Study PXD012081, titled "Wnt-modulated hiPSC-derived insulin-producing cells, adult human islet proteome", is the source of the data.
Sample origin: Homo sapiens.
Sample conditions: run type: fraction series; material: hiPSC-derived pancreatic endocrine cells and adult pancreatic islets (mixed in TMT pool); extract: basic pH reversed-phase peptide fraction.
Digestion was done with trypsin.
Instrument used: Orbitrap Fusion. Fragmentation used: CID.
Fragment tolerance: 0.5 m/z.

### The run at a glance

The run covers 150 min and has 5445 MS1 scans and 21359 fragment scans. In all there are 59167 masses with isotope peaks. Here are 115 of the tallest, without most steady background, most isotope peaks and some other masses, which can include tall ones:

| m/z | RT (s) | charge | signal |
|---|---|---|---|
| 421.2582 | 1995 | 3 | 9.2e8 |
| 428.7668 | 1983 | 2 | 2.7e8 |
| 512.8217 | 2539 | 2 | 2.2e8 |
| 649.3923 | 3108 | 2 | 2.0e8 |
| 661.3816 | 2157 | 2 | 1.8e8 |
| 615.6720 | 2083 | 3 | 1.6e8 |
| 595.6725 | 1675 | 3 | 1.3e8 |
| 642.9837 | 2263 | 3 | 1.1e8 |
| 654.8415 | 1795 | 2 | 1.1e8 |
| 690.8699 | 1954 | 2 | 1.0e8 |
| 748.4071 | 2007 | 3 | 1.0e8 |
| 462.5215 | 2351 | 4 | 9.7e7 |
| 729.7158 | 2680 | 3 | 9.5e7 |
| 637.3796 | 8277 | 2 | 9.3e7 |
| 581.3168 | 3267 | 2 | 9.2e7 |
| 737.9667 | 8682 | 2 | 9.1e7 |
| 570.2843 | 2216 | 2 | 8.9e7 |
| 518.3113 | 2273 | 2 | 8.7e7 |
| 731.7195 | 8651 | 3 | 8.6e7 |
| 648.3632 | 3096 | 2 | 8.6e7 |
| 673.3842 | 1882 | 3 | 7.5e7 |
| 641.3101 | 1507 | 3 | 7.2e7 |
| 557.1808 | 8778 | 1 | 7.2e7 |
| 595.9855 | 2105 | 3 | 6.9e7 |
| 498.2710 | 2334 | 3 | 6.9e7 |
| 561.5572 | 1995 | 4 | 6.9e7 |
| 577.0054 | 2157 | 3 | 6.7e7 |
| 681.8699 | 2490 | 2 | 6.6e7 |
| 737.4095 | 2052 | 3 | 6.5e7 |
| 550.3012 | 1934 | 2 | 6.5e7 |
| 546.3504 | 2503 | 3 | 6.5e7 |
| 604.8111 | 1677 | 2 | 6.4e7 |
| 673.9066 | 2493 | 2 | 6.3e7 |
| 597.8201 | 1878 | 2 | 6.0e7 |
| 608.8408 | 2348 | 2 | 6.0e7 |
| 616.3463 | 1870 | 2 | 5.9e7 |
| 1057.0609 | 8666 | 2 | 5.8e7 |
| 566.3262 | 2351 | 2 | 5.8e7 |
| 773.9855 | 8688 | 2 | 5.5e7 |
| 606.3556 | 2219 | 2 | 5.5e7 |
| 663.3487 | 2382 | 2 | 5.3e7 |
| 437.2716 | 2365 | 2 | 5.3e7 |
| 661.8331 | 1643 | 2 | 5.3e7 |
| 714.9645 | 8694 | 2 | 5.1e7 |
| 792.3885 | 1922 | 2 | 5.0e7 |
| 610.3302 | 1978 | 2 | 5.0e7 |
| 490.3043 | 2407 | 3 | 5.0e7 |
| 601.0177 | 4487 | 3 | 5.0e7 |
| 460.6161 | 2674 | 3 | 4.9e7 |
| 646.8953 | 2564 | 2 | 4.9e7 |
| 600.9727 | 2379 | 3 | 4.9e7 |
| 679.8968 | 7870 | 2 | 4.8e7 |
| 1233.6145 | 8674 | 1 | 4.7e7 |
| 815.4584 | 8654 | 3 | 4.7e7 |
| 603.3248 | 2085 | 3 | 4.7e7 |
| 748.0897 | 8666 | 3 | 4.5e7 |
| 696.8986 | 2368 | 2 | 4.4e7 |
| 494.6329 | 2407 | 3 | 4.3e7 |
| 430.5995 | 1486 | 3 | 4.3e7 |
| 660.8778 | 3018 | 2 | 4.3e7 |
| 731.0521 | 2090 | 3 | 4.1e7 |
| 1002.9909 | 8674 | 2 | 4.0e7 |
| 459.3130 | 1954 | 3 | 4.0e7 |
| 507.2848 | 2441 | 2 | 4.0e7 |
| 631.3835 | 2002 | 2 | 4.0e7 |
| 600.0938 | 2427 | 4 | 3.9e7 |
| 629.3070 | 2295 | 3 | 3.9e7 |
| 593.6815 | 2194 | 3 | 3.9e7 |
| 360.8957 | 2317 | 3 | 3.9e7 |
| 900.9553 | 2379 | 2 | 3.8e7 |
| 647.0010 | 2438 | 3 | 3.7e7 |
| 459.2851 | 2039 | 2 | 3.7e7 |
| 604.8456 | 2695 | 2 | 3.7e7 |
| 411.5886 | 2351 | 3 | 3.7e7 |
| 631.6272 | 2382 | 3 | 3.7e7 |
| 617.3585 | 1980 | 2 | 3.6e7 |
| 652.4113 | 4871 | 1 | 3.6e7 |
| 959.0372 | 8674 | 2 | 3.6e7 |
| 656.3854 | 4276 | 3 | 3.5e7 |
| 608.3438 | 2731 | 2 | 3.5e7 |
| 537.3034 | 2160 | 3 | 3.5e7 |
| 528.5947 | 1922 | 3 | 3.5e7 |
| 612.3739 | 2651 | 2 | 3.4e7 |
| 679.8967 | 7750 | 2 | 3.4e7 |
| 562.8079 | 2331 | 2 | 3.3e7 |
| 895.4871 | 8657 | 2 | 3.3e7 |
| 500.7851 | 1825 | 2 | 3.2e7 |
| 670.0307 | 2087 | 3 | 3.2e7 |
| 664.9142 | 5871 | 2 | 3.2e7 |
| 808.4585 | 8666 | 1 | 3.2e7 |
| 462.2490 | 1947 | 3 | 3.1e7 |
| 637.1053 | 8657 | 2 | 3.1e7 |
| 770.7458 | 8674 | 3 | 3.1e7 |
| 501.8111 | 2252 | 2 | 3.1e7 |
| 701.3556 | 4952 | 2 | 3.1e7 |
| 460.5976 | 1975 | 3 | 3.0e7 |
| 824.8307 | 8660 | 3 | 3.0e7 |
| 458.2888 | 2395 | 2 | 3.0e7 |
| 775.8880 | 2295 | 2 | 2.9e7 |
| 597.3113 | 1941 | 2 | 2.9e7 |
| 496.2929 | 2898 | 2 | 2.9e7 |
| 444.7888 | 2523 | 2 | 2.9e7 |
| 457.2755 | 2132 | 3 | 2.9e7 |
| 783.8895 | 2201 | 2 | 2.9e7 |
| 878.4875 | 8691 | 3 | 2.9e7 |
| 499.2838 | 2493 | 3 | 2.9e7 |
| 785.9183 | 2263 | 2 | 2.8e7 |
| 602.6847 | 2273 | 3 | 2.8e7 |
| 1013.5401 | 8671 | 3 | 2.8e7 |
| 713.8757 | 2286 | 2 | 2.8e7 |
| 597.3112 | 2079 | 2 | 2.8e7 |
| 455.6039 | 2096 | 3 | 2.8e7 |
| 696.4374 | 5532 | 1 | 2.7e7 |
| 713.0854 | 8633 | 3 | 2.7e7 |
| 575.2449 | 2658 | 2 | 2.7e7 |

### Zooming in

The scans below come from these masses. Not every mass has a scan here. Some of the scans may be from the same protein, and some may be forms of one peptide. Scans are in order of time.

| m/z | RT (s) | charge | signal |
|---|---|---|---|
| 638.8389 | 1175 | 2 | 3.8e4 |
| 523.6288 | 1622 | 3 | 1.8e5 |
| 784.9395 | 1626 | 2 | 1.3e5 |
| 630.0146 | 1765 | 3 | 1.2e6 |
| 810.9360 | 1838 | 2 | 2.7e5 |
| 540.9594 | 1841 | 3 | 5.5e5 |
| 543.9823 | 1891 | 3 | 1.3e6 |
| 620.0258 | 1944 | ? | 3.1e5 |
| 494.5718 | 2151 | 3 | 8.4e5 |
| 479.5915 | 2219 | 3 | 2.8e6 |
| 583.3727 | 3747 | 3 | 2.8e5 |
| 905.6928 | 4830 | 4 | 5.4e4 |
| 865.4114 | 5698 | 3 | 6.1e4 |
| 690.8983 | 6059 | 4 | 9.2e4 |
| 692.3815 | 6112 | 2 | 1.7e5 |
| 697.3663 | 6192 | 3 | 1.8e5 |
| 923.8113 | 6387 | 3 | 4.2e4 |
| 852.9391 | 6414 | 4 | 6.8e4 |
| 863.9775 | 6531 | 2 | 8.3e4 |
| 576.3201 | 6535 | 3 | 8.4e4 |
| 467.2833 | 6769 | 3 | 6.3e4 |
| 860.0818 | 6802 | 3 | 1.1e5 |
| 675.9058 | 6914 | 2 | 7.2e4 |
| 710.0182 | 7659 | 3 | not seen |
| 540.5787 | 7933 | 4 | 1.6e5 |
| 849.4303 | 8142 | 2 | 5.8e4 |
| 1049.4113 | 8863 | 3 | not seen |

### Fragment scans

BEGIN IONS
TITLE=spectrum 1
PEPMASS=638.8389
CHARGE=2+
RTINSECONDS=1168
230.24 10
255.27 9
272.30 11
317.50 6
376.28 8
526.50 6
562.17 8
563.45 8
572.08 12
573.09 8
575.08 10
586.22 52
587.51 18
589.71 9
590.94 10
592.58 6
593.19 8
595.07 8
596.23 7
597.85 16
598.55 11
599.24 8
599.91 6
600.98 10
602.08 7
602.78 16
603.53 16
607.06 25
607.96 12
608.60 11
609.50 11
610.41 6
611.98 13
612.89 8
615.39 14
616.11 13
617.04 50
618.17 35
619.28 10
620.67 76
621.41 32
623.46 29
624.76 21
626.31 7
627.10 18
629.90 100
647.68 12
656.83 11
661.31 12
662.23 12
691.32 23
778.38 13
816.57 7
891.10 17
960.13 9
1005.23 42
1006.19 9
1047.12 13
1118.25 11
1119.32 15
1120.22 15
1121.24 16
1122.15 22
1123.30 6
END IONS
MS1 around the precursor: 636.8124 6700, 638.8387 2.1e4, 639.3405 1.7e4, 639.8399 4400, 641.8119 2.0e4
Fragment ions:
  272.30 y2 +PR
  586.22 y5 +SLN
  816.57 y7 +TE
  960.13 y9 +GS
  562.17 b4
  691.32 b5 +E
  778.38 b6 +S
  1005.23 b8 +LN
  629.90 parent-H2O²⁺
  1006.19 b8 M+1
Likeliest peptide: (+229.16)-SGSTESLNPR (confidence 0.99)
From: Conserved oligomeric Golgi complex subunit 3 (COG3, Q96JB2)

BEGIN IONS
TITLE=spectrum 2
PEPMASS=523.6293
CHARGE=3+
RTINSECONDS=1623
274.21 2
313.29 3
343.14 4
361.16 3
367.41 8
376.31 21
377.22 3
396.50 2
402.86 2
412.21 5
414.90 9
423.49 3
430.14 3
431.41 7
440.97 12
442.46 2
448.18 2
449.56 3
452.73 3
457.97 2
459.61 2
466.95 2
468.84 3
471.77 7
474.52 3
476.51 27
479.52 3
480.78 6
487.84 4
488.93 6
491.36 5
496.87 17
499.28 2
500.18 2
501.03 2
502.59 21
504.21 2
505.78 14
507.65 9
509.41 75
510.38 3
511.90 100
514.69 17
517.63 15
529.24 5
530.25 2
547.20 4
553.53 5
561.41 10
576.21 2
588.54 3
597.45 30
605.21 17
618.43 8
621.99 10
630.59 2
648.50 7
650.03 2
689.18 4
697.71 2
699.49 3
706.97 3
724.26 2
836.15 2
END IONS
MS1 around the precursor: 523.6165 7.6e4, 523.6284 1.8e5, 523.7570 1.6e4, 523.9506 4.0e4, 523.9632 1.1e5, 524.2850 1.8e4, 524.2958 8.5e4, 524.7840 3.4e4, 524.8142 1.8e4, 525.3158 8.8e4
Fragment ions:
  376.31 y1 +K(+229.16)
  367.41 y2²⁺ +K(+229.16)
  440.97 y3²⁺ +M(+15.99)
  476.51 y4²⁺ +A
  511.90 y5²⁺ +A
  561.41 y6²⁺ +V
  605.21 y7²⁺ +S
  648.50 y8²⁺ +S
  361.16 b4
  448.18 b5 +S
  547.20 b6 +V
  689.18 b8 +AA
  597.45 b10²⁺ +M(+15.99)K(+229.16)
  343.14 b4-H2O
  517.63 parent-H2O³⁺
  377.22 y1 M+1
Likeliest peptide: (+42.01)-SGSSSVAAM(+15.99)K(+229.16)K(+229.16) (confidence 0.99)
From: Guanine nucleotide-binding protein G(I)/G(S)/G(O) subunit gamma-5 (GNG5, P63218)

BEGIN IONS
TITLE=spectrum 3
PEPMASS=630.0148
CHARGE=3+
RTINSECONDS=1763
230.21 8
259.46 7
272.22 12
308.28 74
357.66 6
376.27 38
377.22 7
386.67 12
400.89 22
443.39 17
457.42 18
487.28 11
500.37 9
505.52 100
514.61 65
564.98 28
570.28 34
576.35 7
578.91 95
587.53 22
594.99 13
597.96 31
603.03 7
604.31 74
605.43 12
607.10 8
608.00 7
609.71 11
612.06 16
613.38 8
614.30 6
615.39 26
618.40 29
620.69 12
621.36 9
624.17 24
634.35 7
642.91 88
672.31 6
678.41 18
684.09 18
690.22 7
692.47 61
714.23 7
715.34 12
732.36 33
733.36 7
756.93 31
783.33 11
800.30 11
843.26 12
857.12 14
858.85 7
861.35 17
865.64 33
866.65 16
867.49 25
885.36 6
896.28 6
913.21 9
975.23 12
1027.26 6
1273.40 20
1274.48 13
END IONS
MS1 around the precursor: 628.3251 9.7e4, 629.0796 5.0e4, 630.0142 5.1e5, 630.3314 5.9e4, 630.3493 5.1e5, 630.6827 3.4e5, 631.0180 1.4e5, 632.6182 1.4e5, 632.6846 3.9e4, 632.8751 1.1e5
Fragment ions:
  376.27 y1 +K(+229.16)
  604.31 y3 +VE
  732.36 y4 +Q
  861.35 y5 +E
  443.39 b2 +(+229.16)-RG
  500.37 b3 +G
  615.39 b4 +D
  308.28 b4²⁺
  672.31 b5 +G
  800.30 b6 +Q
  400.89 b6²⁺
  457.42 b7²⁺ +I
  1027.26 b8 +N
  514.61 b8²⁺
  578.91 b9²⁺ +E
  642.91 b10²⁺ +Q
  692.47 b11²⁺ +V
  756.93 b12²⁺ +E
  487.28 y2-H2O
  715.34 y4-NH3
  505.52 y2 or b8-H2O²⁺
  624.17 parent-H2O³⁺
  377.22 y1 M+1
  605.43 y3 M+1
  733.36 y4 M+1
Likeliest peptide: (+229.16)-RGGDGQINEQVEK(+229.16) (confidence 0.99)
From: Peroxisomal membrane protein PEX14 (PEX14, O75381)

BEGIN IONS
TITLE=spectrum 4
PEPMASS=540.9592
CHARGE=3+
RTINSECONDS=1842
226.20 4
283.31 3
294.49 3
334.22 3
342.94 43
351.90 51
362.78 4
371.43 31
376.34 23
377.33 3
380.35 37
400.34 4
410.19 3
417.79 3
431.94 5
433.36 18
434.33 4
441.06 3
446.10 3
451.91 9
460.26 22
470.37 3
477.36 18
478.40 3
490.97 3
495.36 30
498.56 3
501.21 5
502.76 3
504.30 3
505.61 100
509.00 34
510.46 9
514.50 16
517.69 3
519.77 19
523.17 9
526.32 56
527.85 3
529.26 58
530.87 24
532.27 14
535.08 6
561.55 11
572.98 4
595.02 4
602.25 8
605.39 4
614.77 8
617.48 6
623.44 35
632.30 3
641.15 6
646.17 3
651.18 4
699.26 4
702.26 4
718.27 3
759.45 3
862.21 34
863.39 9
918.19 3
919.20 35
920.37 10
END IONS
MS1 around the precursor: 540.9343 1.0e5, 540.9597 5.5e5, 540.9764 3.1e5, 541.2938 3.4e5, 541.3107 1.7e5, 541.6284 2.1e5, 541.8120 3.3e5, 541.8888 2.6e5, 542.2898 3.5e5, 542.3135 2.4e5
Fragment ions:
  376.34 y1 +K(+229.16)
  477.36 y2 +T
  605.39 y3 +Q
  702.26 y4 +P
  351.90 y4²⁺
  759.45 y5 +G
  380.35 y5²⁺
  510.46 y7²⁺ +PY
  632.30 y9²⁺ +ED
  602.25 b3 +(+229.16)-QED
  699.26 b4 +P
  862.21 b5 +Y
  919.20 b6 +G
  509.00 b7²⁺ +P
  623.44 b9²⁺ +QT
  460.26 b6²⁺ or y2-NH3
  377.33 y1 M+1
  478.40 y2 M+1
  863.39 b5 M+1
  920.37 b6 M+1
Likeliest peptide: (+229.16)-QEDPYGPQTK(+229.16) (confidence 0.99)
From: NF-kappa-B-repressing factor (NKRF, O15226)

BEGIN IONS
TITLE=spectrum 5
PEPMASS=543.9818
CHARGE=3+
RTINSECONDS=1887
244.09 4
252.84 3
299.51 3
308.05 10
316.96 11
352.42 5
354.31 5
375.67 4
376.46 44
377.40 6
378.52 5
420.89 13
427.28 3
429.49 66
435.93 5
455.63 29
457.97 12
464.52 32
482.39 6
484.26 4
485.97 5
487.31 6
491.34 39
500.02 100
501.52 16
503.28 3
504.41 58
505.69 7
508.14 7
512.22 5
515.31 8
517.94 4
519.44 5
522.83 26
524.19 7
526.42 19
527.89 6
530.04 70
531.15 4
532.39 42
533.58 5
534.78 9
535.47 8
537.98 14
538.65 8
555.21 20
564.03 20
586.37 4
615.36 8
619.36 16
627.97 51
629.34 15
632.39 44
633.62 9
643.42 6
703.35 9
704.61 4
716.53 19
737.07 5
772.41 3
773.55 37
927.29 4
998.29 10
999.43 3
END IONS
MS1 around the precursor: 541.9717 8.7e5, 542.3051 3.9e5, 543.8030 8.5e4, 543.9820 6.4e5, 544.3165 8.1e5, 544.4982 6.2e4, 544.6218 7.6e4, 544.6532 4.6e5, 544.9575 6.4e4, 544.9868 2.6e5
Fragment ions:
  376.46 y1 +K(+229.16)
  504.41 y2 +Q
  632.39 y3 +Q
  316.96 y3²⁺
  703.35 y4 +A
  429.49 y6²⁺ +PG
  457.97 y7²⁺ +G
  501.52 y8²⁺ +S
  515.31 b3 +(+229.16)-ATL
  629.34 b4 +N
  716.53 b5 +S
  773.55 b6 +G
  435.93 b7²⁺ +P
  464.52 b8²⁺ +G
  500.02 b9²⁺ +A
  564.03 b10²⁺ +Q
  627.97 b11²⁺ +Q
  455.63 b8-H2O²⁺
  377.40 y1 M+1
Likeliest peptide: (+229.16)-ATLNSGPGAQQK(+229.16) (confidence 0.99)
From: CAP-Gly domain-containing linker protein 2 (CLIP2, Q9UDT6)

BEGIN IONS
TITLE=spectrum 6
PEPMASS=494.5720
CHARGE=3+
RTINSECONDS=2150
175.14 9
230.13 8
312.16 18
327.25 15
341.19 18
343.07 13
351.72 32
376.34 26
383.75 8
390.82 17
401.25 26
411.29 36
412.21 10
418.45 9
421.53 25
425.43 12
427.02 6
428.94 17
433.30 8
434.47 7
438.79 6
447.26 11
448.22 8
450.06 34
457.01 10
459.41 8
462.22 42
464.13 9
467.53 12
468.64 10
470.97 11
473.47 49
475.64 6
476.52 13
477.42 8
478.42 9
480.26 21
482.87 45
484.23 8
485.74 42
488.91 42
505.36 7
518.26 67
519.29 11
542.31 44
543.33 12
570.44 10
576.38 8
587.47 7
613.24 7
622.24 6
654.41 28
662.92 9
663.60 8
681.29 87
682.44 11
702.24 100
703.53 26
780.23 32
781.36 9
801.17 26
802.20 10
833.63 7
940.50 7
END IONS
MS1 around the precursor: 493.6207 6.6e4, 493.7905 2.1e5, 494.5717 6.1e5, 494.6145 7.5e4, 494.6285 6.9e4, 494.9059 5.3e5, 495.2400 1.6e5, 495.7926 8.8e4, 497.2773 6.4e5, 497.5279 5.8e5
Fragment ions:
  175.14 y1 +R
  312.16 y2 +H
  411.29 y3 +V
  542.31 y4 +M
  702.24 y5 +C(+57.02)
  351.72 y5²⁺
  801.17 y6 +V
  401.25 y6²⁺
  482.87 y7²⁺ +Y
  447.26 b2 +(+229.16)-GC(+57.02)
  681.29 b4 +AY
  780.23 b5 +V
  390.82 b5²⁺
  940.50 b6 +C(+57.02)
  470.97 b6²⁺
  654.41 b9²⁺ +MVH
  518.26 b3 or y8²⁺
  488.91 parent-H2O³⁺
  412.21 y3 M+1
  543.33 y4 M+1
  682.44 b4 M+1
  781.36 b5 M+1
  802.20 y6 M+1
Likeliest peptide: (+229.16)-GC(+57.02)AYVC(+57.02)MVHR (confidence 0.99)
From: SR-related and CTD-associated factor 8 (SCAF8, Q9UPN6)

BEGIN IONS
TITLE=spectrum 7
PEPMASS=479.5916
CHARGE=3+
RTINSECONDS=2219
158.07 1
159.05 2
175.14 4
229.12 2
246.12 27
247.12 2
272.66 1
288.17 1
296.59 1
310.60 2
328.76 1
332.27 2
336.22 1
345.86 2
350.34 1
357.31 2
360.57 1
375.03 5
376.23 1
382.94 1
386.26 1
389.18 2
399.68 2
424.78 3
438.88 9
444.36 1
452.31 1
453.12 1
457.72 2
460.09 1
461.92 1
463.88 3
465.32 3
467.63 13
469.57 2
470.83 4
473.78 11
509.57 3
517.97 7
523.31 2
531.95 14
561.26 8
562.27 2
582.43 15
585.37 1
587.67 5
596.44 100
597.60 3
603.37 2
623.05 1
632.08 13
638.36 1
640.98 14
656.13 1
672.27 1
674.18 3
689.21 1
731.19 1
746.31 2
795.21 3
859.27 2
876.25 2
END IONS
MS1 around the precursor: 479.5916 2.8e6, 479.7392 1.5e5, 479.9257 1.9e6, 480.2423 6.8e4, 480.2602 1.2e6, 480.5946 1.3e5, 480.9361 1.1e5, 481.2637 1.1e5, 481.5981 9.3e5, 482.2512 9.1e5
Fragment ions:
  175.14 y1 +R
  246.12 y2 +A
  561.26 y4 +WE
  746.31 y6 +GQ
  438.88 b6²⁺
  531.95 b7²⁺ +W
  596.44 b8²⁺ +E
  632.08 b9²⁺ +A
  229.12 y2-NH3
  473.78 parent-H2O³⁺
  562.27 y4 M+1
Likeliest peptide: (+229.16)-RFSAGQWEAR (confidence 0.99)
From: Ribosomal biogenesis protein LAS1L (LAS1L, Q9Y4W2)

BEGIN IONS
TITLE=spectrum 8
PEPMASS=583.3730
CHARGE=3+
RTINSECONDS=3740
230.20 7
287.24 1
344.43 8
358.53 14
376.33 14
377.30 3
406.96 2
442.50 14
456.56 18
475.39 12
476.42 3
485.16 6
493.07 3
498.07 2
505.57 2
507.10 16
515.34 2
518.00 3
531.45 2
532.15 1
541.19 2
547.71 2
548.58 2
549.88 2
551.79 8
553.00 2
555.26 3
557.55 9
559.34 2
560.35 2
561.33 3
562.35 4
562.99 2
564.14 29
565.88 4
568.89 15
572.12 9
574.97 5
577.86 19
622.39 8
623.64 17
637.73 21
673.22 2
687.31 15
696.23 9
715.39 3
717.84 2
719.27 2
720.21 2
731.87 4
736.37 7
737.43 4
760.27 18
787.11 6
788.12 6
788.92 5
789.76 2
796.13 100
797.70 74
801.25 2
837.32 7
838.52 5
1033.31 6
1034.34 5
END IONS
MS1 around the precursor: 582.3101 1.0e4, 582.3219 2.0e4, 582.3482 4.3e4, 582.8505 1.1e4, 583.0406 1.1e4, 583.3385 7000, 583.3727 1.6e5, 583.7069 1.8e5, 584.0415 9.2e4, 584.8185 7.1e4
Fragment ions:
  376.33 y1 +K(+229.16)
  475.39 y2 +V
  622.39 y3 +F
  736.37 y4 +N
  837.32 y5 +T
  696.23 y8²⁺ +K(+229.16)PV
  715.39 b3 +(+229.16)-GAK(+229.16)
  456.56 b5²⁺ +PV
  507.10 b6²⁺ +T
  564.14 b7²⁺ +N
  637.73 b8²⁺ +F
  377.30 y1 M+1
  476.42 y2 M+1
  737.43 y4 M+1
Likeliest peptide: (+229.16)-GAK(+229.16)PVTNFVK(+229.16) (confidence 0.99)
From: GRAM domain-containing protein 4 (GRAMD4, Q6IC98)

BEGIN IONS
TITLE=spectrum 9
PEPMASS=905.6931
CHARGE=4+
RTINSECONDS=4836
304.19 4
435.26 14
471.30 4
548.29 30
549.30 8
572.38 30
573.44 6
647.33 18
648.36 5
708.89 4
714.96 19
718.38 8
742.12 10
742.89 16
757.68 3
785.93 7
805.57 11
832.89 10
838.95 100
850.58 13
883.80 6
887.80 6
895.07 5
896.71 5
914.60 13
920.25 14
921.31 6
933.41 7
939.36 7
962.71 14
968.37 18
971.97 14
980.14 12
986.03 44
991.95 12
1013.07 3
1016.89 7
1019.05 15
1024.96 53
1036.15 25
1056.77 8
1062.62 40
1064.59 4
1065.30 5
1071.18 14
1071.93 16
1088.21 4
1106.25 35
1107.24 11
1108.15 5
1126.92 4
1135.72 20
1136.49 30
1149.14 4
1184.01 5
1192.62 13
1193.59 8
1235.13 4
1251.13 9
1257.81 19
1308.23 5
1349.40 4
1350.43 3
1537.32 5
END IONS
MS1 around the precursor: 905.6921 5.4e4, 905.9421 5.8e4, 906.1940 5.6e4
Fragment ions:
  304.19 y2 +ER
  435.26 y3 +M
  548.29 y4 +L
  647.33 y5 +V
  718.38 y6 +A
  805.57 y7 +S
  920.25 y8 +D
  1106.25 y10 +GE
  1349.40 y12 +NE
  471.30 b2 +(+229.16)-QL
  572.38 b3 +T
  742.89 b10²⁺
  785.93 b11²⁺ +S
  850.58 b12²⁺ +E
  914.60 b13²⁺ +Q
  971.97 b14²⁺ +D
  1036.15 b15²⁺ +Q
  1071.93 b16²⁺ +A
  1136.49 b17²⁺ +E
  1257.81 b19²⁺ +NE
  1062.62 b16-H2O²⁺
  838.95 y15²⁺ or b19³⁺
  1024.96 y18²⁺ or b25³⁺
  549.30 y4 M+1
  573.44 b3 M+1
  648.36 y5 M+1
  921.31 y8 M+1
  1107.24 y10 M+1
  1350.43 y12 M+1
Likeliest peptide: (+229.16)-QLTPPEGSSK(+229.16)SEQDQAENEGEDSAVLMER (confidence 0.99)
From: Eukaryotic translation initiation factor 3 subunit C-like protein (EIF3CL, B5ME19) (or a close relative)

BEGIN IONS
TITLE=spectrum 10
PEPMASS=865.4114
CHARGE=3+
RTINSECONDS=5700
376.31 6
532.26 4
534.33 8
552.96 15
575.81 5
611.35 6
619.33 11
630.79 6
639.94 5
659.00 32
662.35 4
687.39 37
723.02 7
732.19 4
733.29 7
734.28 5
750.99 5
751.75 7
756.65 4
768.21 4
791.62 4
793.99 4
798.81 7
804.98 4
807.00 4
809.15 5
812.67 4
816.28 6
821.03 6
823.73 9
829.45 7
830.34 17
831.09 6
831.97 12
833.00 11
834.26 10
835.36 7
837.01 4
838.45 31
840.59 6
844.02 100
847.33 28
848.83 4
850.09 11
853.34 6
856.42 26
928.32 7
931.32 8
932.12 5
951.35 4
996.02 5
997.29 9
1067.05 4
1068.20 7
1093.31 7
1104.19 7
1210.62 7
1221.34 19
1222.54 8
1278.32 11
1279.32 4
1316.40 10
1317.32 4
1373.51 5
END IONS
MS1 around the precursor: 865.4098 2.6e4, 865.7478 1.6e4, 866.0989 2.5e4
Fragment ions:
  532.26 y4
  619.33 y5 +S
  732.19 y6 +L
  1104.19 y9 +PQM(+15.99)
  552.96 y9²⁺
  1316.40 y11 +PD
  659.00 y11²⁺
  1373.51 y12 +G
  687.39 y12²⁺
  931.32 y17²⁺
  1093.31 b9
  1221.34 b11 +GA
  1278.32 b12 +G
  1279.32 b12 M+1
  1317.32 y11 M+1
Likeliest peptide: (+229.16)-AFAGTGTEEGAGPDPQM(+15.99)LSEEVR (confidence 0.99)
From: Apolipoprotein A-V (APOA5, Q6Q788)

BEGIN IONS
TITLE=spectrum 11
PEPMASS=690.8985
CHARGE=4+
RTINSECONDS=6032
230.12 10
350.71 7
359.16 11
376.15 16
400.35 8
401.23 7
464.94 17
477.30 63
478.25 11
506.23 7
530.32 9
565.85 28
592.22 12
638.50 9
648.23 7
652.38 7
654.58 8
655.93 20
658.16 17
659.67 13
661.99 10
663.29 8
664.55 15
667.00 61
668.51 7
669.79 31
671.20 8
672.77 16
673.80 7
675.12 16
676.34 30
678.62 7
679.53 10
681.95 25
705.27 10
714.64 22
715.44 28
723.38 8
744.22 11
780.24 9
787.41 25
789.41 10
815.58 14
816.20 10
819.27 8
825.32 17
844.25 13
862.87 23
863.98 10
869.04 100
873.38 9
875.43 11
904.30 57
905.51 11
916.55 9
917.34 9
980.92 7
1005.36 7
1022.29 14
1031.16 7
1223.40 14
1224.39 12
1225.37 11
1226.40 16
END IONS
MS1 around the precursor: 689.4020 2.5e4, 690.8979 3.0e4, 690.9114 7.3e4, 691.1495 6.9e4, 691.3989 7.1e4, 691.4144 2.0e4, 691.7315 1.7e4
Fragment ions:
  530.32 y4
  477.30 y10³⁺
  917.34 y14²⁺
  1031.16 y16²⁺ +VE
  350.71 b2²⁺ +(+229.16)-K(+229.16)L
  400.35 b3²⁺ +V
  464.94 b4²⁺ +E
  667.00 b8²⁺
  723.38 b9²⁺ +I
  825.32 b16³⁺
  565.85 b6²⁺ or y7²⁺
  714.64 b9-H2O²⁺ or y10²⁺
  816.20 y12²⁺ or b11²⁺
  873.38 y13²⁺ or b12²⁺
Likeliest peptide: (+229.16)-K(+229.16)LVESDSDINANK(+229.16)EELLR (confidence 0.99)
From: Neuron navigator 1 (NAV1, Q8NEY1)

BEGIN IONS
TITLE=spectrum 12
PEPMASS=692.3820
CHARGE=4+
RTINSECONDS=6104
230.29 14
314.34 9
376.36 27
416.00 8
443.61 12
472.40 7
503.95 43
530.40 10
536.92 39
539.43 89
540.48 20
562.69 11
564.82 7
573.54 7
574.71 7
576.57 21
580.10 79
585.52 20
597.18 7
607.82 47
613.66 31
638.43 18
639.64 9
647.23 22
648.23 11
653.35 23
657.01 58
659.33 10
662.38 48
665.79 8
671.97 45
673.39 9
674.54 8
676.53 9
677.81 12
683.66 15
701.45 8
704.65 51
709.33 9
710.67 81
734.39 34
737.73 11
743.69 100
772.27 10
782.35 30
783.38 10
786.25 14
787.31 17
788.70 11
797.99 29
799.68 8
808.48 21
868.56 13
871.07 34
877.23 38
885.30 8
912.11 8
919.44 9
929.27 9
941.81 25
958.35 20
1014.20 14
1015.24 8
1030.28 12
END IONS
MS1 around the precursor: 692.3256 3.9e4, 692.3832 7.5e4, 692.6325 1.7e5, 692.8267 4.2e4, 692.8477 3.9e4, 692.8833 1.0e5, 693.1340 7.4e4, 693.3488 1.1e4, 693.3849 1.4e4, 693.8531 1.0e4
Fragment ions:
  376.36 y1 +K(+229.16)
  539.43 y2 +Y
  638.43 y3 +V
  782.35 y5 +SG
  808.48 y10²⁺
  877.23 y11²⁺ +H
  941.81 y12²⁺ +E
  786.25 b5
  885.30 b6 +V
  576.57 b8²⁺ +EH
  503.95 b9³⁺ +K(+229.16)
  536.92 b10³⁺ +V
  919.44 b12²⁺ +ET
  613.66 b12³⁺
  662.38 b13³⁺ +F
  710.67 b15³⁺ +SG
  743.69 b16³⁺ +V
  797.99 b17³⁺ +Y
  799.68 y10-H2O²⁺
  540.48 y2 M+1
  783.38 y5 M+1
Likeliest peptide: (+229.16)-AQQN(+0.98)NVEHK(+229.16)VETFSGVYK(+229.16) (confidence 0.50); or (+229.16)-AQQNN(+0.98)VEHK(+229.16)VETFSGVYK(+229.16) (confidence 0.20); or (+229.16)-AQQ(+0.98)NNVEHK(+229.16)VETFSGVYK(+229.16) (confidence 0.15); or (+229.16)-AQ(+0.98)QNNVEHK(+229.16)VETFSGVYK(+229.16) (confidence 0.10)
The fragments leave the site open.
From: Small ribosomal subunit protein eS7 (RPS7, P62081)

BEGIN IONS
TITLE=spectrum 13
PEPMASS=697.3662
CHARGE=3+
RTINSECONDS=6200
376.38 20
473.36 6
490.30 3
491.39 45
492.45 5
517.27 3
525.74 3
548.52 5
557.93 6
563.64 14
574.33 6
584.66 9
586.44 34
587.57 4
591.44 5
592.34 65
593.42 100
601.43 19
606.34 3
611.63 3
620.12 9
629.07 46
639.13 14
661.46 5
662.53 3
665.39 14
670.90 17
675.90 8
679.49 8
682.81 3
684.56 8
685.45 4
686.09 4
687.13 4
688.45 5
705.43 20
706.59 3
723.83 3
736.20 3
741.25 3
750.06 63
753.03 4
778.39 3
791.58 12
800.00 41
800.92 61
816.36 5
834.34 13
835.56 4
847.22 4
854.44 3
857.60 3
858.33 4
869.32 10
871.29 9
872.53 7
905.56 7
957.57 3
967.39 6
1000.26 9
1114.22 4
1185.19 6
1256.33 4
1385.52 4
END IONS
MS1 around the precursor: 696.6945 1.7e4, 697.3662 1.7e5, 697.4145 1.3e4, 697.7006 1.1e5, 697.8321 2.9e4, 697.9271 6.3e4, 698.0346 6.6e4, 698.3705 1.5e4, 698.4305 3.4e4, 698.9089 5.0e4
Fragment ions:
  376.38 y1 +K(+229.16)
  491.39 y2 +D
  592.34 y3 +T
  705.43 y4 +I
  834.34 y5 +E
  905.56 y6 +A
  753.03 y12²⁺
  586.44 b3 +(+229.16)-QDL
  869.32 b6 +PN(+0.98)A
  1000.26 b7 +M
  557.93 b8²⁺ +N
  593.42 b9²⁺ +A
  629.07 b10²⁺ +A
  1385.52 b11 +E
  750.06 b12²⁺ +I
  574.33 y3-H2O
  688.45 y4-NH3
  816.36 y5-H2O
  665.39 b4-H2O
  620.12 b10-H2O²⁺
  684.56 b11-H2O²⁺
  791.58 b13-H2O²⁺
  492.45 y2 M+1
  587.57 b3 M+1
  706.59 y4 M+1
Likeliest peptide: (+229.16)-QDLPN(+0.98)AMNAAEITDK(+229.16) (confidence 0.85); or (+229.16)-Q(+0.98)DLPNAMNAAEITDK(+229.16) (confidence 0.05)
The fragments leave the site open.
From: ADP-ribosylation factor 1 (ARF1, P84077) (or a close relative)

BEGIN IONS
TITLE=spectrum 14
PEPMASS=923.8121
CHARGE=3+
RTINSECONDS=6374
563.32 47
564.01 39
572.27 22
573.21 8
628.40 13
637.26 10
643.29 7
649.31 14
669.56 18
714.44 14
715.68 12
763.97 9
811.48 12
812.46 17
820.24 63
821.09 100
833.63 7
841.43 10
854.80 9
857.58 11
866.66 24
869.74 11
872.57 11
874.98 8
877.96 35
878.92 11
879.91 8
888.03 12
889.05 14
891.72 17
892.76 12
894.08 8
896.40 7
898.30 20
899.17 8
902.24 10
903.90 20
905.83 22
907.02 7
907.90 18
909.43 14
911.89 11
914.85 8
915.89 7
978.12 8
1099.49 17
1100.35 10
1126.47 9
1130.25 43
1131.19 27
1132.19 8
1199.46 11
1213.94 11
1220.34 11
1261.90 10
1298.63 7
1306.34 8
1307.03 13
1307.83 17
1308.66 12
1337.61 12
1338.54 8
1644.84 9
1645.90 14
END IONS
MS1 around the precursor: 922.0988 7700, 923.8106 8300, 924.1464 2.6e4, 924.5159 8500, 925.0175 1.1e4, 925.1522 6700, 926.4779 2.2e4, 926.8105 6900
Fragment ions:
  563.32 y8²⁺
  1337.61 y10 +PD
  669.56 y10²⁺
  820.24 y13²⁺ +NST
  877.96 y14²⁺ +N(+0.98)
  978.12 y16²⁺ +TV
  1099.49 y19²⁺ +AAT
  1213.94 y22²⁺ +GGD
  572.27 b4
  643.29 b5 +A
  714.44 b6 +A
  1130.25 b10
  1644.84 b15
  896.40 b16²⁺ +F
  1298.63 b22²⁺
  811.48 y13-H2O²⁺
  573.21 b4 M+1
  1131.19 b10 M+1
  1338.54 y10 M+1
Likeliest peptide: (+229.16)-IGGDAATTVN(+0.98)NSTPDFGFGGQK(+229.16)R (confidence 0.80)
From: Far upstream element-binding protein 2 (KHSRP, Q92945), if the peptide is right

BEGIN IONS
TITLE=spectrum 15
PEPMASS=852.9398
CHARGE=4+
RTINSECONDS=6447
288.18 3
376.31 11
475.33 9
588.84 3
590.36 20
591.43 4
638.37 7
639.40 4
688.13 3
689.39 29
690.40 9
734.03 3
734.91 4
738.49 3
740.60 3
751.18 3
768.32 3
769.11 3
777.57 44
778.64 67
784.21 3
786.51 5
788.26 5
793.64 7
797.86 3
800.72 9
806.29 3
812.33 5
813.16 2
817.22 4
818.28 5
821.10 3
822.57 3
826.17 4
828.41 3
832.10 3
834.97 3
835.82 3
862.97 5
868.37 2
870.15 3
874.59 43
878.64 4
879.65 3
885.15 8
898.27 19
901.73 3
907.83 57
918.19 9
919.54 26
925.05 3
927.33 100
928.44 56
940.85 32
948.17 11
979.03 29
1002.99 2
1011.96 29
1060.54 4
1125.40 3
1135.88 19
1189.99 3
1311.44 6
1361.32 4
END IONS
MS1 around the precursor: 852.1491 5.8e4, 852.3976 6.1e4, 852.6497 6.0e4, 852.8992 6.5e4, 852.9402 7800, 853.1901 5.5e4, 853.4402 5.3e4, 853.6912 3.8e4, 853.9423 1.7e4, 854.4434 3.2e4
Fragment ions:
  376.31 y1 +K(+229.16)
  475.33 y2 +V
  590.36 y3 +D
  689.39 y4 +V
  786.51 y13²⁺
  800.72 y20³⁺
  862.97 b14²⁺
  919.54 b15²⁺ +L
  948.17 b16²⁺ +G
  1060.54 b18²⁺ +PQ
  874.59 b23³⁺
  907.83 b24³⁺ +V
  940.85 b25³⁺ +V
  979.03 b26³⁺ +D
  918.19 y24-H2O³⁺ or y24-NH3³⁺
  591.43 y3 M+1
  690.40 y4 M+1
Likeliest peptide: (+229.16)-EGHSPEGSTVTYHLLGPQEEGEGVVDVK(+229.16) (confidence 0.99)
From: Peroxisomal membrane protein PEX14 (PEX14, O75381)

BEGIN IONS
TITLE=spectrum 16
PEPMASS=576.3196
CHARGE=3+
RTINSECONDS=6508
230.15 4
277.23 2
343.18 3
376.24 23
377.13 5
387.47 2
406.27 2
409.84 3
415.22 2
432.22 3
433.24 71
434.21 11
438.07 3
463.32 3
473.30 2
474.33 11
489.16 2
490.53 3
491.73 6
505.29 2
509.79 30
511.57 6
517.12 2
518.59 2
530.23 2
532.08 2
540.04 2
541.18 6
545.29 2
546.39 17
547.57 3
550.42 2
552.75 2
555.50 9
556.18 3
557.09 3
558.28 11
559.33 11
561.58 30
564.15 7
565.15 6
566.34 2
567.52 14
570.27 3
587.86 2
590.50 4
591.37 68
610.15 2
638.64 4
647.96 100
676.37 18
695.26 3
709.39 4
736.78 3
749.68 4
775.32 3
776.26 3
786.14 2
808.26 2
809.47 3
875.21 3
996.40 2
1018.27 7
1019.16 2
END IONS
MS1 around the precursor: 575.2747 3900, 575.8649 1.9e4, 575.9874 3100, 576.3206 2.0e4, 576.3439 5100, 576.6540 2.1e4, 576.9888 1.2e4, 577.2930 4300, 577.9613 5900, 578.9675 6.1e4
Fragment ions:
  376.24 y1 +K(+229.16)
  433.24 y2 +G
  546.39 y3 +L
  591.37 b9²⁺
  647.96 b10²⁺ +L
  415.22 y2-H2O
  558.28 y9-NH3²⁺ or y9-H2O²⁺
  434.21 y2 M+1
  547.57 y3 M+1
Likeliest peptide: (+229.16)-FMSSPSLSDLGK(+229.16) (confidence 0.99)
From: Proline-rich protein 5 (PRR5, P85299)

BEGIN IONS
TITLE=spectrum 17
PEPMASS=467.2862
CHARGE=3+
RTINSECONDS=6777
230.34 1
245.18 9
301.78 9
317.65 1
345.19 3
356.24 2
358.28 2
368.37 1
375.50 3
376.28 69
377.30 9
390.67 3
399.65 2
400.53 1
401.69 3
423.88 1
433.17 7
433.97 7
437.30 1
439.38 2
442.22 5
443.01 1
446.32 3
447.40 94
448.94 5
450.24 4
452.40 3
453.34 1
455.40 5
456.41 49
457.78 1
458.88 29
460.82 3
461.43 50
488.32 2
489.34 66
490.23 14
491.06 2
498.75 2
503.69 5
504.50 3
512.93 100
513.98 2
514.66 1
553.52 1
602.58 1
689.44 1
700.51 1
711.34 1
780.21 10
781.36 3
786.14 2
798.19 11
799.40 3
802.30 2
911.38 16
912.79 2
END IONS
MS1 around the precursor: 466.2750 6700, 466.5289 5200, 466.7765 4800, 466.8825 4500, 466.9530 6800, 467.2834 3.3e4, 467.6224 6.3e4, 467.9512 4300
Fragment ions:
  376.28 y1 +K(+229.16)
  489.34 y2 +I
  245.18 y2²⁺
  301.78 y3²⁺ +I
  345.19 y4²⁺ +S
  455.40 y6²⁺ +YG
  798.19 b5
  399.65 b5²⁺
  911.38 b6 +I
  456.41 b6²⁺
  512.93 b7²⁺ +I
  446.32 y6-H2O²⁺
  390.67 b5-H2O²⁺
  447.40 b6-H2O²⁺
  461.43 parent-H2O³⁺
  490.23 y2 M+1
Likeliest peptide: (+229.16)-FNYGSIIK(+229.16) (confidence 0.90)
From: Carboxypeptidase A1 (CPA1, P15085)

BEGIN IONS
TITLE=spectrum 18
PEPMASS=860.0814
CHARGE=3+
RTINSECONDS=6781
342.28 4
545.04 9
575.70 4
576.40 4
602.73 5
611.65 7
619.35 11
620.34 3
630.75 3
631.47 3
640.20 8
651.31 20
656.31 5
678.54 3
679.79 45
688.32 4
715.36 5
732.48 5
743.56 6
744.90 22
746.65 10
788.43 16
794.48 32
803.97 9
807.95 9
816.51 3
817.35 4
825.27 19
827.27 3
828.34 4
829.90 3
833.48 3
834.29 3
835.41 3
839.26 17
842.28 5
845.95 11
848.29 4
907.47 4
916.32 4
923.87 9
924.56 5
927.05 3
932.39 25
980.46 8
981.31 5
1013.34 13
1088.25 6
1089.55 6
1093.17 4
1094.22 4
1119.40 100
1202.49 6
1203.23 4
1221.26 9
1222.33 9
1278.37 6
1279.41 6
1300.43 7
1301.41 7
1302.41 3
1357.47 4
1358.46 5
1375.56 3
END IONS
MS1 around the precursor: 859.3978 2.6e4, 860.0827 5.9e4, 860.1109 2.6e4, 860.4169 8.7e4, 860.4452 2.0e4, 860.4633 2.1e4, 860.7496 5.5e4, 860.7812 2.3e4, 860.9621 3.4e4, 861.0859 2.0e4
Relative to scan 10, this peptide measures about 15.99 Da lighter. Recurring here: that scan's b11, b12 and y5. Shifted by that mass, divided by the ion's charge: that scan's y9²⁺ to 545.04, y11 to 1300.43, y11²⁺ to 651.31, y12²⁺ to 679.79.
Fragment ions:
  619.35 y5
  545.04 y9²⁺
  1300.43 y11 +PD
  651.31 y11²⁺
  679.79 y12²⁺ +G
  807.95 y15²⁺ +EGA
  835.41 b7
  1221.26 b11
  1278.37 b12 +G
  1375.56 b13 +P
  688.32 b13²⁺
  794.48 b15²⁺ +DP
  923.87 b17²⁺ +QM
  980.46 b18²⁺ +L
  1202.49 b22²⁺
  817.35 b7-H2O
  620.34 y5 M+1
  1279.41 b12 M+1
Likeliest peptide: (+229.16)-AFAGTGTEEGAGPDPQMLSEEVR (confidence 0.90)
From: Apolipoprotein A-V (APOA5, Q6Q788)

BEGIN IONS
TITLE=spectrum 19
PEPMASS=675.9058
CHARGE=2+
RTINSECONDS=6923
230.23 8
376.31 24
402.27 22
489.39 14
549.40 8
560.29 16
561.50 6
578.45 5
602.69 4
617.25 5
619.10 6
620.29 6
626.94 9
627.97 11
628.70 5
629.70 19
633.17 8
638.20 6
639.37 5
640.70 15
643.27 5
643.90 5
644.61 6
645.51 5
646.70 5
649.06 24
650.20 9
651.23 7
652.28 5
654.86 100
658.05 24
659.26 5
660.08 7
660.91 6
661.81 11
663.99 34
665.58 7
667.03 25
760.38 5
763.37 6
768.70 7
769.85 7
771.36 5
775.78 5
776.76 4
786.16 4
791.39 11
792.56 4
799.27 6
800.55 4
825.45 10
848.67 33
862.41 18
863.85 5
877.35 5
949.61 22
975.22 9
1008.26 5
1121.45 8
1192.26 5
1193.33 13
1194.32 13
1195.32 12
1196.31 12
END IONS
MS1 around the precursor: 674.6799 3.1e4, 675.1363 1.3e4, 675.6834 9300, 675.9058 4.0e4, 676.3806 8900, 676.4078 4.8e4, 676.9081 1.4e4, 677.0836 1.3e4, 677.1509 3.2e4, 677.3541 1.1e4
Fragment ions:
  376.31 y1 +K(+229.16)
  489.39 y2 +L
  560.29 y3 +A
  949.61 y6 +FEL
  402.27 b2 +(+229.16)-GD
  549.40 b3 +F
  791.39 b5 +EL
  862.41 b6 +A
  667.03 parent-H2O²⁺
  792.56 b5 M+1
Likeliest peptide: (+229.16)-GDFELALK(+229.16) (confidence 0.98)
From: Katanin p60 ATPase-containing subunit A-like 1 (KATNAL1, Q9BW62)

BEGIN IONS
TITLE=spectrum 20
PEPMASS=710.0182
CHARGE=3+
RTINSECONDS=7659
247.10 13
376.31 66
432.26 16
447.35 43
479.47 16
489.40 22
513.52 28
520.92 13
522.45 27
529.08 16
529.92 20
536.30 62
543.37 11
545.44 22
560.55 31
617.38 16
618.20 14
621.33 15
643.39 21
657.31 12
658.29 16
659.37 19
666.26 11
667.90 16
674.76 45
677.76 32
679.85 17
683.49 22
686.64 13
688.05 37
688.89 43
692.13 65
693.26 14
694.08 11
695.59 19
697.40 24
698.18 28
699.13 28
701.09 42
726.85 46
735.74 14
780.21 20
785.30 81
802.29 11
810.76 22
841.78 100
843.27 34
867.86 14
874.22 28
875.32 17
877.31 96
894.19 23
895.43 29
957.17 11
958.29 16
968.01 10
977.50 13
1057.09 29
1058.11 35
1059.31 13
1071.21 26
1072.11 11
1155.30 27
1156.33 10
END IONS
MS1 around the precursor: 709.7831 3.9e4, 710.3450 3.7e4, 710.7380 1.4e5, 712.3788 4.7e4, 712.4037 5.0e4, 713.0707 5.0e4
Fragment ions:
  780.21 y6
  1058.11 y8 +YN(+0.98)
  529.92 y8²⁺
  643.39 y10²⁺ +NI
  735.74 y12²⁺ +GQ
  543.37 b3 +(+229.16)-LSL
  658.29 b4 +D
  843.27 b6 +GQ
  957.17 b7 +N
  536.30 b8²⁺ +I
  617.38 b9²⁺ +Y
  674.76 b10²⁺ +N(+0.98)
  977.50 b15²⁺
Likeliest peptide: (+229.16)-LSLDGQNIYN(+0.98)AC(+57.02)C(+57.02)TLR (confidence 0.45); or (+229.16)-LSLDGQN(+0.98)IYNAC(+57.02)C(+57.02)TLR (confidence 0.15)
The fragments leave the site open.
From: Polypyrimidine tract-binding protein 1 (PTBP1, P26599), if the peptide is right

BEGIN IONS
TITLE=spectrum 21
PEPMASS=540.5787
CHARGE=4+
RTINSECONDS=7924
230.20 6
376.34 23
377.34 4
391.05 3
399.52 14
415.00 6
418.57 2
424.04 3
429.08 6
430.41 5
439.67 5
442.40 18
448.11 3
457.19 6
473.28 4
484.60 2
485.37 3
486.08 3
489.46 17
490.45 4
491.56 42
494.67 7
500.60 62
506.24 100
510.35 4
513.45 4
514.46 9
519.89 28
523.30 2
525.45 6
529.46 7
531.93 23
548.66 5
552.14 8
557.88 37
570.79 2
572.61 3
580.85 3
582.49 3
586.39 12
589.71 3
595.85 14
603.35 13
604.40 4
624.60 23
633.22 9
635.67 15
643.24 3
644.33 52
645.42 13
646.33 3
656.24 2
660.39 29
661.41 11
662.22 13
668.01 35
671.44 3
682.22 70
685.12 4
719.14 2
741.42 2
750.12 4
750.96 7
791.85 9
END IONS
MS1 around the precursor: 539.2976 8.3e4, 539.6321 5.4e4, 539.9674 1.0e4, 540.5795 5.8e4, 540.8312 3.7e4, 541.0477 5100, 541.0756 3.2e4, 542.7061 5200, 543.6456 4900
Fragment ions:
  376.34 y1 +K(+229.16)
  489.46 y2 +I
  603.35 y3 +N
  660.39 y4 +G
  399.52 y5²⁺ +H
  635.67 y7²⁺ +K(+229.16)D
  685.12 y8²⁺ +V
  506.24 y9³⁺ +F
  430.41 b2 +(+229.16)-SI
  529.46 b3 +V
  644.33 b4 +D
  624.60 b7²⁺ +FVK(+229.16)
  682.22 b8²⁺ +D
  519.89 b10³⁺ +HG
  557.88 b11³⁺ +N
  586.39 y3-NH3
  377.34 y1 M+1
  490.45 y2 M+1
  604.40 y3 M+1
  645.42 b4 M+1
  661.41 y4 M+1
Likeliest peptide: (+229.16)-SIVDFVK(+229.16)DHGNIK(+229.16) (confidence 0.90)
From: Carboxypeptidase A1 (CPA1, P15085)

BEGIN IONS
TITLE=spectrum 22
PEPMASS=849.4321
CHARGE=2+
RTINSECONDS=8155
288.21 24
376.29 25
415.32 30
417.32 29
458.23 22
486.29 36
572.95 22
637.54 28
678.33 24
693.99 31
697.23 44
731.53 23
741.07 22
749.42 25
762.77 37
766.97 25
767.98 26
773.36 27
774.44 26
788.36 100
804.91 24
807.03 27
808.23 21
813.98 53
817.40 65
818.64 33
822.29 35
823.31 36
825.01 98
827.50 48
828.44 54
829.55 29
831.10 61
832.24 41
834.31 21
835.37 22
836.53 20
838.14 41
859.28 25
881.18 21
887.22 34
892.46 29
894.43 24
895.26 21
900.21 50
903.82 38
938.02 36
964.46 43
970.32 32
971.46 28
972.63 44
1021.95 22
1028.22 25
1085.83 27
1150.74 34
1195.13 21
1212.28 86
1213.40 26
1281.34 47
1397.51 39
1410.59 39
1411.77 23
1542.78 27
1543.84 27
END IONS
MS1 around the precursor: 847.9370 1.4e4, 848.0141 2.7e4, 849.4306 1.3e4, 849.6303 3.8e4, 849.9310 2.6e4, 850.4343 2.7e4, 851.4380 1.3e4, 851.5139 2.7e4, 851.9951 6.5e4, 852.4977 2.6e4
Fragment ions:
  288.21 y2 +LR
  417.32 y3 +E
  881.18 y7
  1028.22 y8 +F
  1212.28 y10 +PS
  1397.51 y12 +NA
  415.32 b2 +(+229.16)-AN
  486.29 b3 +A
  817.40 b6 +PSF
  964.46 b7 +F
  1410.59 b11
  458.23 a3
  1213.40 y10 M+1
  1411.77 b11 M+1
Likeliest peptide: (+229.16)-ANAPSFFMADELR (confidence 0.99)
From: PAN2-PAN3 deadenylation complex subunit PAN3 (PAN3, Q58A45)

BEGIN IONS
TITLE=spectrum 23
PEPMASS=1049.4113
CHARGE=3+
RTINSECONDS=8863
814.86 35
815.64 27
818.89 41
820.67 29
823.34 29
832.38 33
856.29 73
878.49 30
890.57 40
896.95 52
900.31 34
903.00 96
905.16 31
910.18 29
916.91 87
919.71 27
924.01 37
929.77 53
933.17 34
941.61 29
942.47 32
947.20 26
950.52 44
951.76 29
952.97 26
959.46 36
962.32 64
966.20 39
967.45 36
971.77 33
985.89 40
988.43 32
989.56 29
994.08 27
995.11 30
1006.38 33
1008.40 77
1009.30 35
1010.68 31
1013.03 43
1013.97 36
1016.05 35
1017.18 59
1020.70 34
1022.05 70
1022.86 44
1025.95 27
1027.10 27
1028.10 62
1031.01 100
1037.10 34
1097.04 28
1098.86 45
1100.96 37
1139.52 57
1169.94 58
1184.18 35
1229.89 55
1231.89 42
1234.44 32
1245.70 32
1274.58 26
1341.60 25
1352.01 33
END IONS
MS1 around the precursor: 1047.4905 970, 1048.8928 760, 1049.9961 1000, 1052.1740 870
Fragment ions: none made
Likeliest peptide: none found

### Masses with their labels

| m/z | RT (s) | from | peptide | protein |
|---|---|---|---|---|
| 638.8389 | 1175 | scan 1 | (+229.16)-SGSTESLNPR | COG3 |
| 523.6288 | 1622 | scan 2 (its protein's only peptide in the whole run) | (+42.01)-SGSSSVAAM(+15.99)K(+229.16)K(+229.16) | GNG5 (rests on one peptide) |
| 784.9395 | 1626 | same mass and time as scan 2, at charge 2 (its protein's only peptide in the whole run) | (+42.01)-SGSSSVAAM(+15.99)K(+229.16)K(+229.16) | GNG5 (rests on one peptide) |
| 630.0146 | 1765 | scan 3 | (+229.16)-RGGDGQINEQVEK(+229.16) | PEX14 |
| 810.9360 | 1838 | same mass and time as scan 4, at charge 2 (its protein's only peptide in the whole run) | (+229.16)-QEDPYGPQTK(+229.16) | NKRF (rests on one peptide) |
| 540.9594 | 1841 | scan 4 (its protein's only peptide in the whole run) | (+229.16)-QEDPYGPQTK(+229.16) | NKRF (rests on one peptide) |
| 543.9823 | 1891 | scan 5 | (+229.16)-ATLNSGPGAQQK(+229.16) | CLIP2 |
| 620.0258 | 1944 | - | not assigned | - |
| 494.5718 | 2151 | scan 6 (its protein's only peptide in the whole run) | (+229.16)-GC(+57.02)AYVC(+57.02)MVHR | SCAF8 (rests on one peptide) |
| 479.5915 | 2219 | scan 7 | (+229.16)-RFSAGQWEAR | LAS1L |
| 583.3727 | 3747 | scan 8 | (+229.16)-GAK(+229.16)PVTNFVK(+229.16) | GRAMD4 |
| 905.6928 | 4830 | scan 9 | (+229.16)-QLTPPEGSSK(+229.16)SEQDQAENEGEDSAVLMER | EIF3CL (or a close relative) |
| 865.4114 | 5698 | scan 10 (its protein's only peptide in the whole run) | (+229.16)-AFAGTGTEEGAGPDPQM(+15.99)LSEEVR | APOA5 (rests on one peptide) |
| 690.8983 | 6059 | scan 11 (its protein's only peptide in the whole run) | (+229.16)-K(+229.16)LVESDSDINANK(+229.16)EELLR | NAV1 (rests on one peptide) |
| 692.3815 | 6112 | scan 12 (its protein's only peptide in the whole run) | (+229.16)-AQQN(+0.98)NVEHK(+229.16)VETFSGVYK(+229.16) (site uncertain) | RPS7 (rests on one peptide) |
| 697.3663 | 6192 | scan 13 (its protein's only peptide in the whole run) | (+229.16)-QDLPN(+0.98)AMNAAEITDK(+229.16) (site uncertain) | ARF1 (or a close relative) (rests on one peptide) |
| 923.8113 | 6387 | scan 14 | (+229.16)-IGGDAATTVN(+0.98)NSTPDFGFGGQK(+229.16)R (uncertain) | KHSRP, if the peptide is right |
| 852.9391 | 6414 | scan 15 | (+229.16)-EGHSPEGSTVTYHLLGPQEEGEGVVDVK(+229.16) | PEX14 |
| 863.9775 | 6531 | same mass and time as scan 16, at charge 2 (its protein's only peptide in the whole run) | (+229.16)-FMSSPSLSDLGK(+229.16) | PRR5 (rests on one peptide) |
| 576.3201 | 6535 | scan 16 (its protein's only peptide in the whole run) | (+229.16)-FMSSPSLSDLGK(+229.16) | PRR5 (rests on one peptide) |
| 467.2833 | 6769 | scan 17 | (+229.16)-FNYGSIIK(+229.16) | CPA1 |
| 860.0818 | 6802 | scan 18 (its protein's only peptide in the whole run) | (+229.16)-AFAGTGTEEGAGPDPQMLSEEVR | APOA5 (rests on one peptide) |
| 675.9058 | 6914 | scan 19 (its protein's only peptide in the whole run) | (+229.16)-GDFELALK(+229.16) | KATNAL1 (rests on one peptide) |
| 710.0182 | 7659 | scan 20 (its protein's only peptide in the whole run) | (+229.16)-LSLDGQNIYN(+0.98)AC(+57.02)C(+57.02)TLR (only a guess) | PTBP1, if the peptide is right (rests on one peptide) |
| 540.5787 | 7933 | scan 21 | (+229.16)-SIVDFVK(+229.16)DHGNIK(+229.16) | CPA1 |
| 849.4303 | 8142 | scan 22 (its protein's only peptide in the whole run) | (+229.16)-ANAPSFFMADELR | PAN3 (rests on one peptide) |
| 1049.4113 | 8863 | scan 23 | not assigned | - |

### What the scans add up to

- Scans 3 and 15: 2 peptides of Peroxisomal membrane protein PEX14 (PEX14, O75381). These scans cover residues 279-306 and 351-363 of its 377 residues.
- Scans 17 and 21: 2 peptides of Carboxypeptidase A1 (CPA1, P15085). These scans cover residues 288-300 and 348-355 of its 419 residues.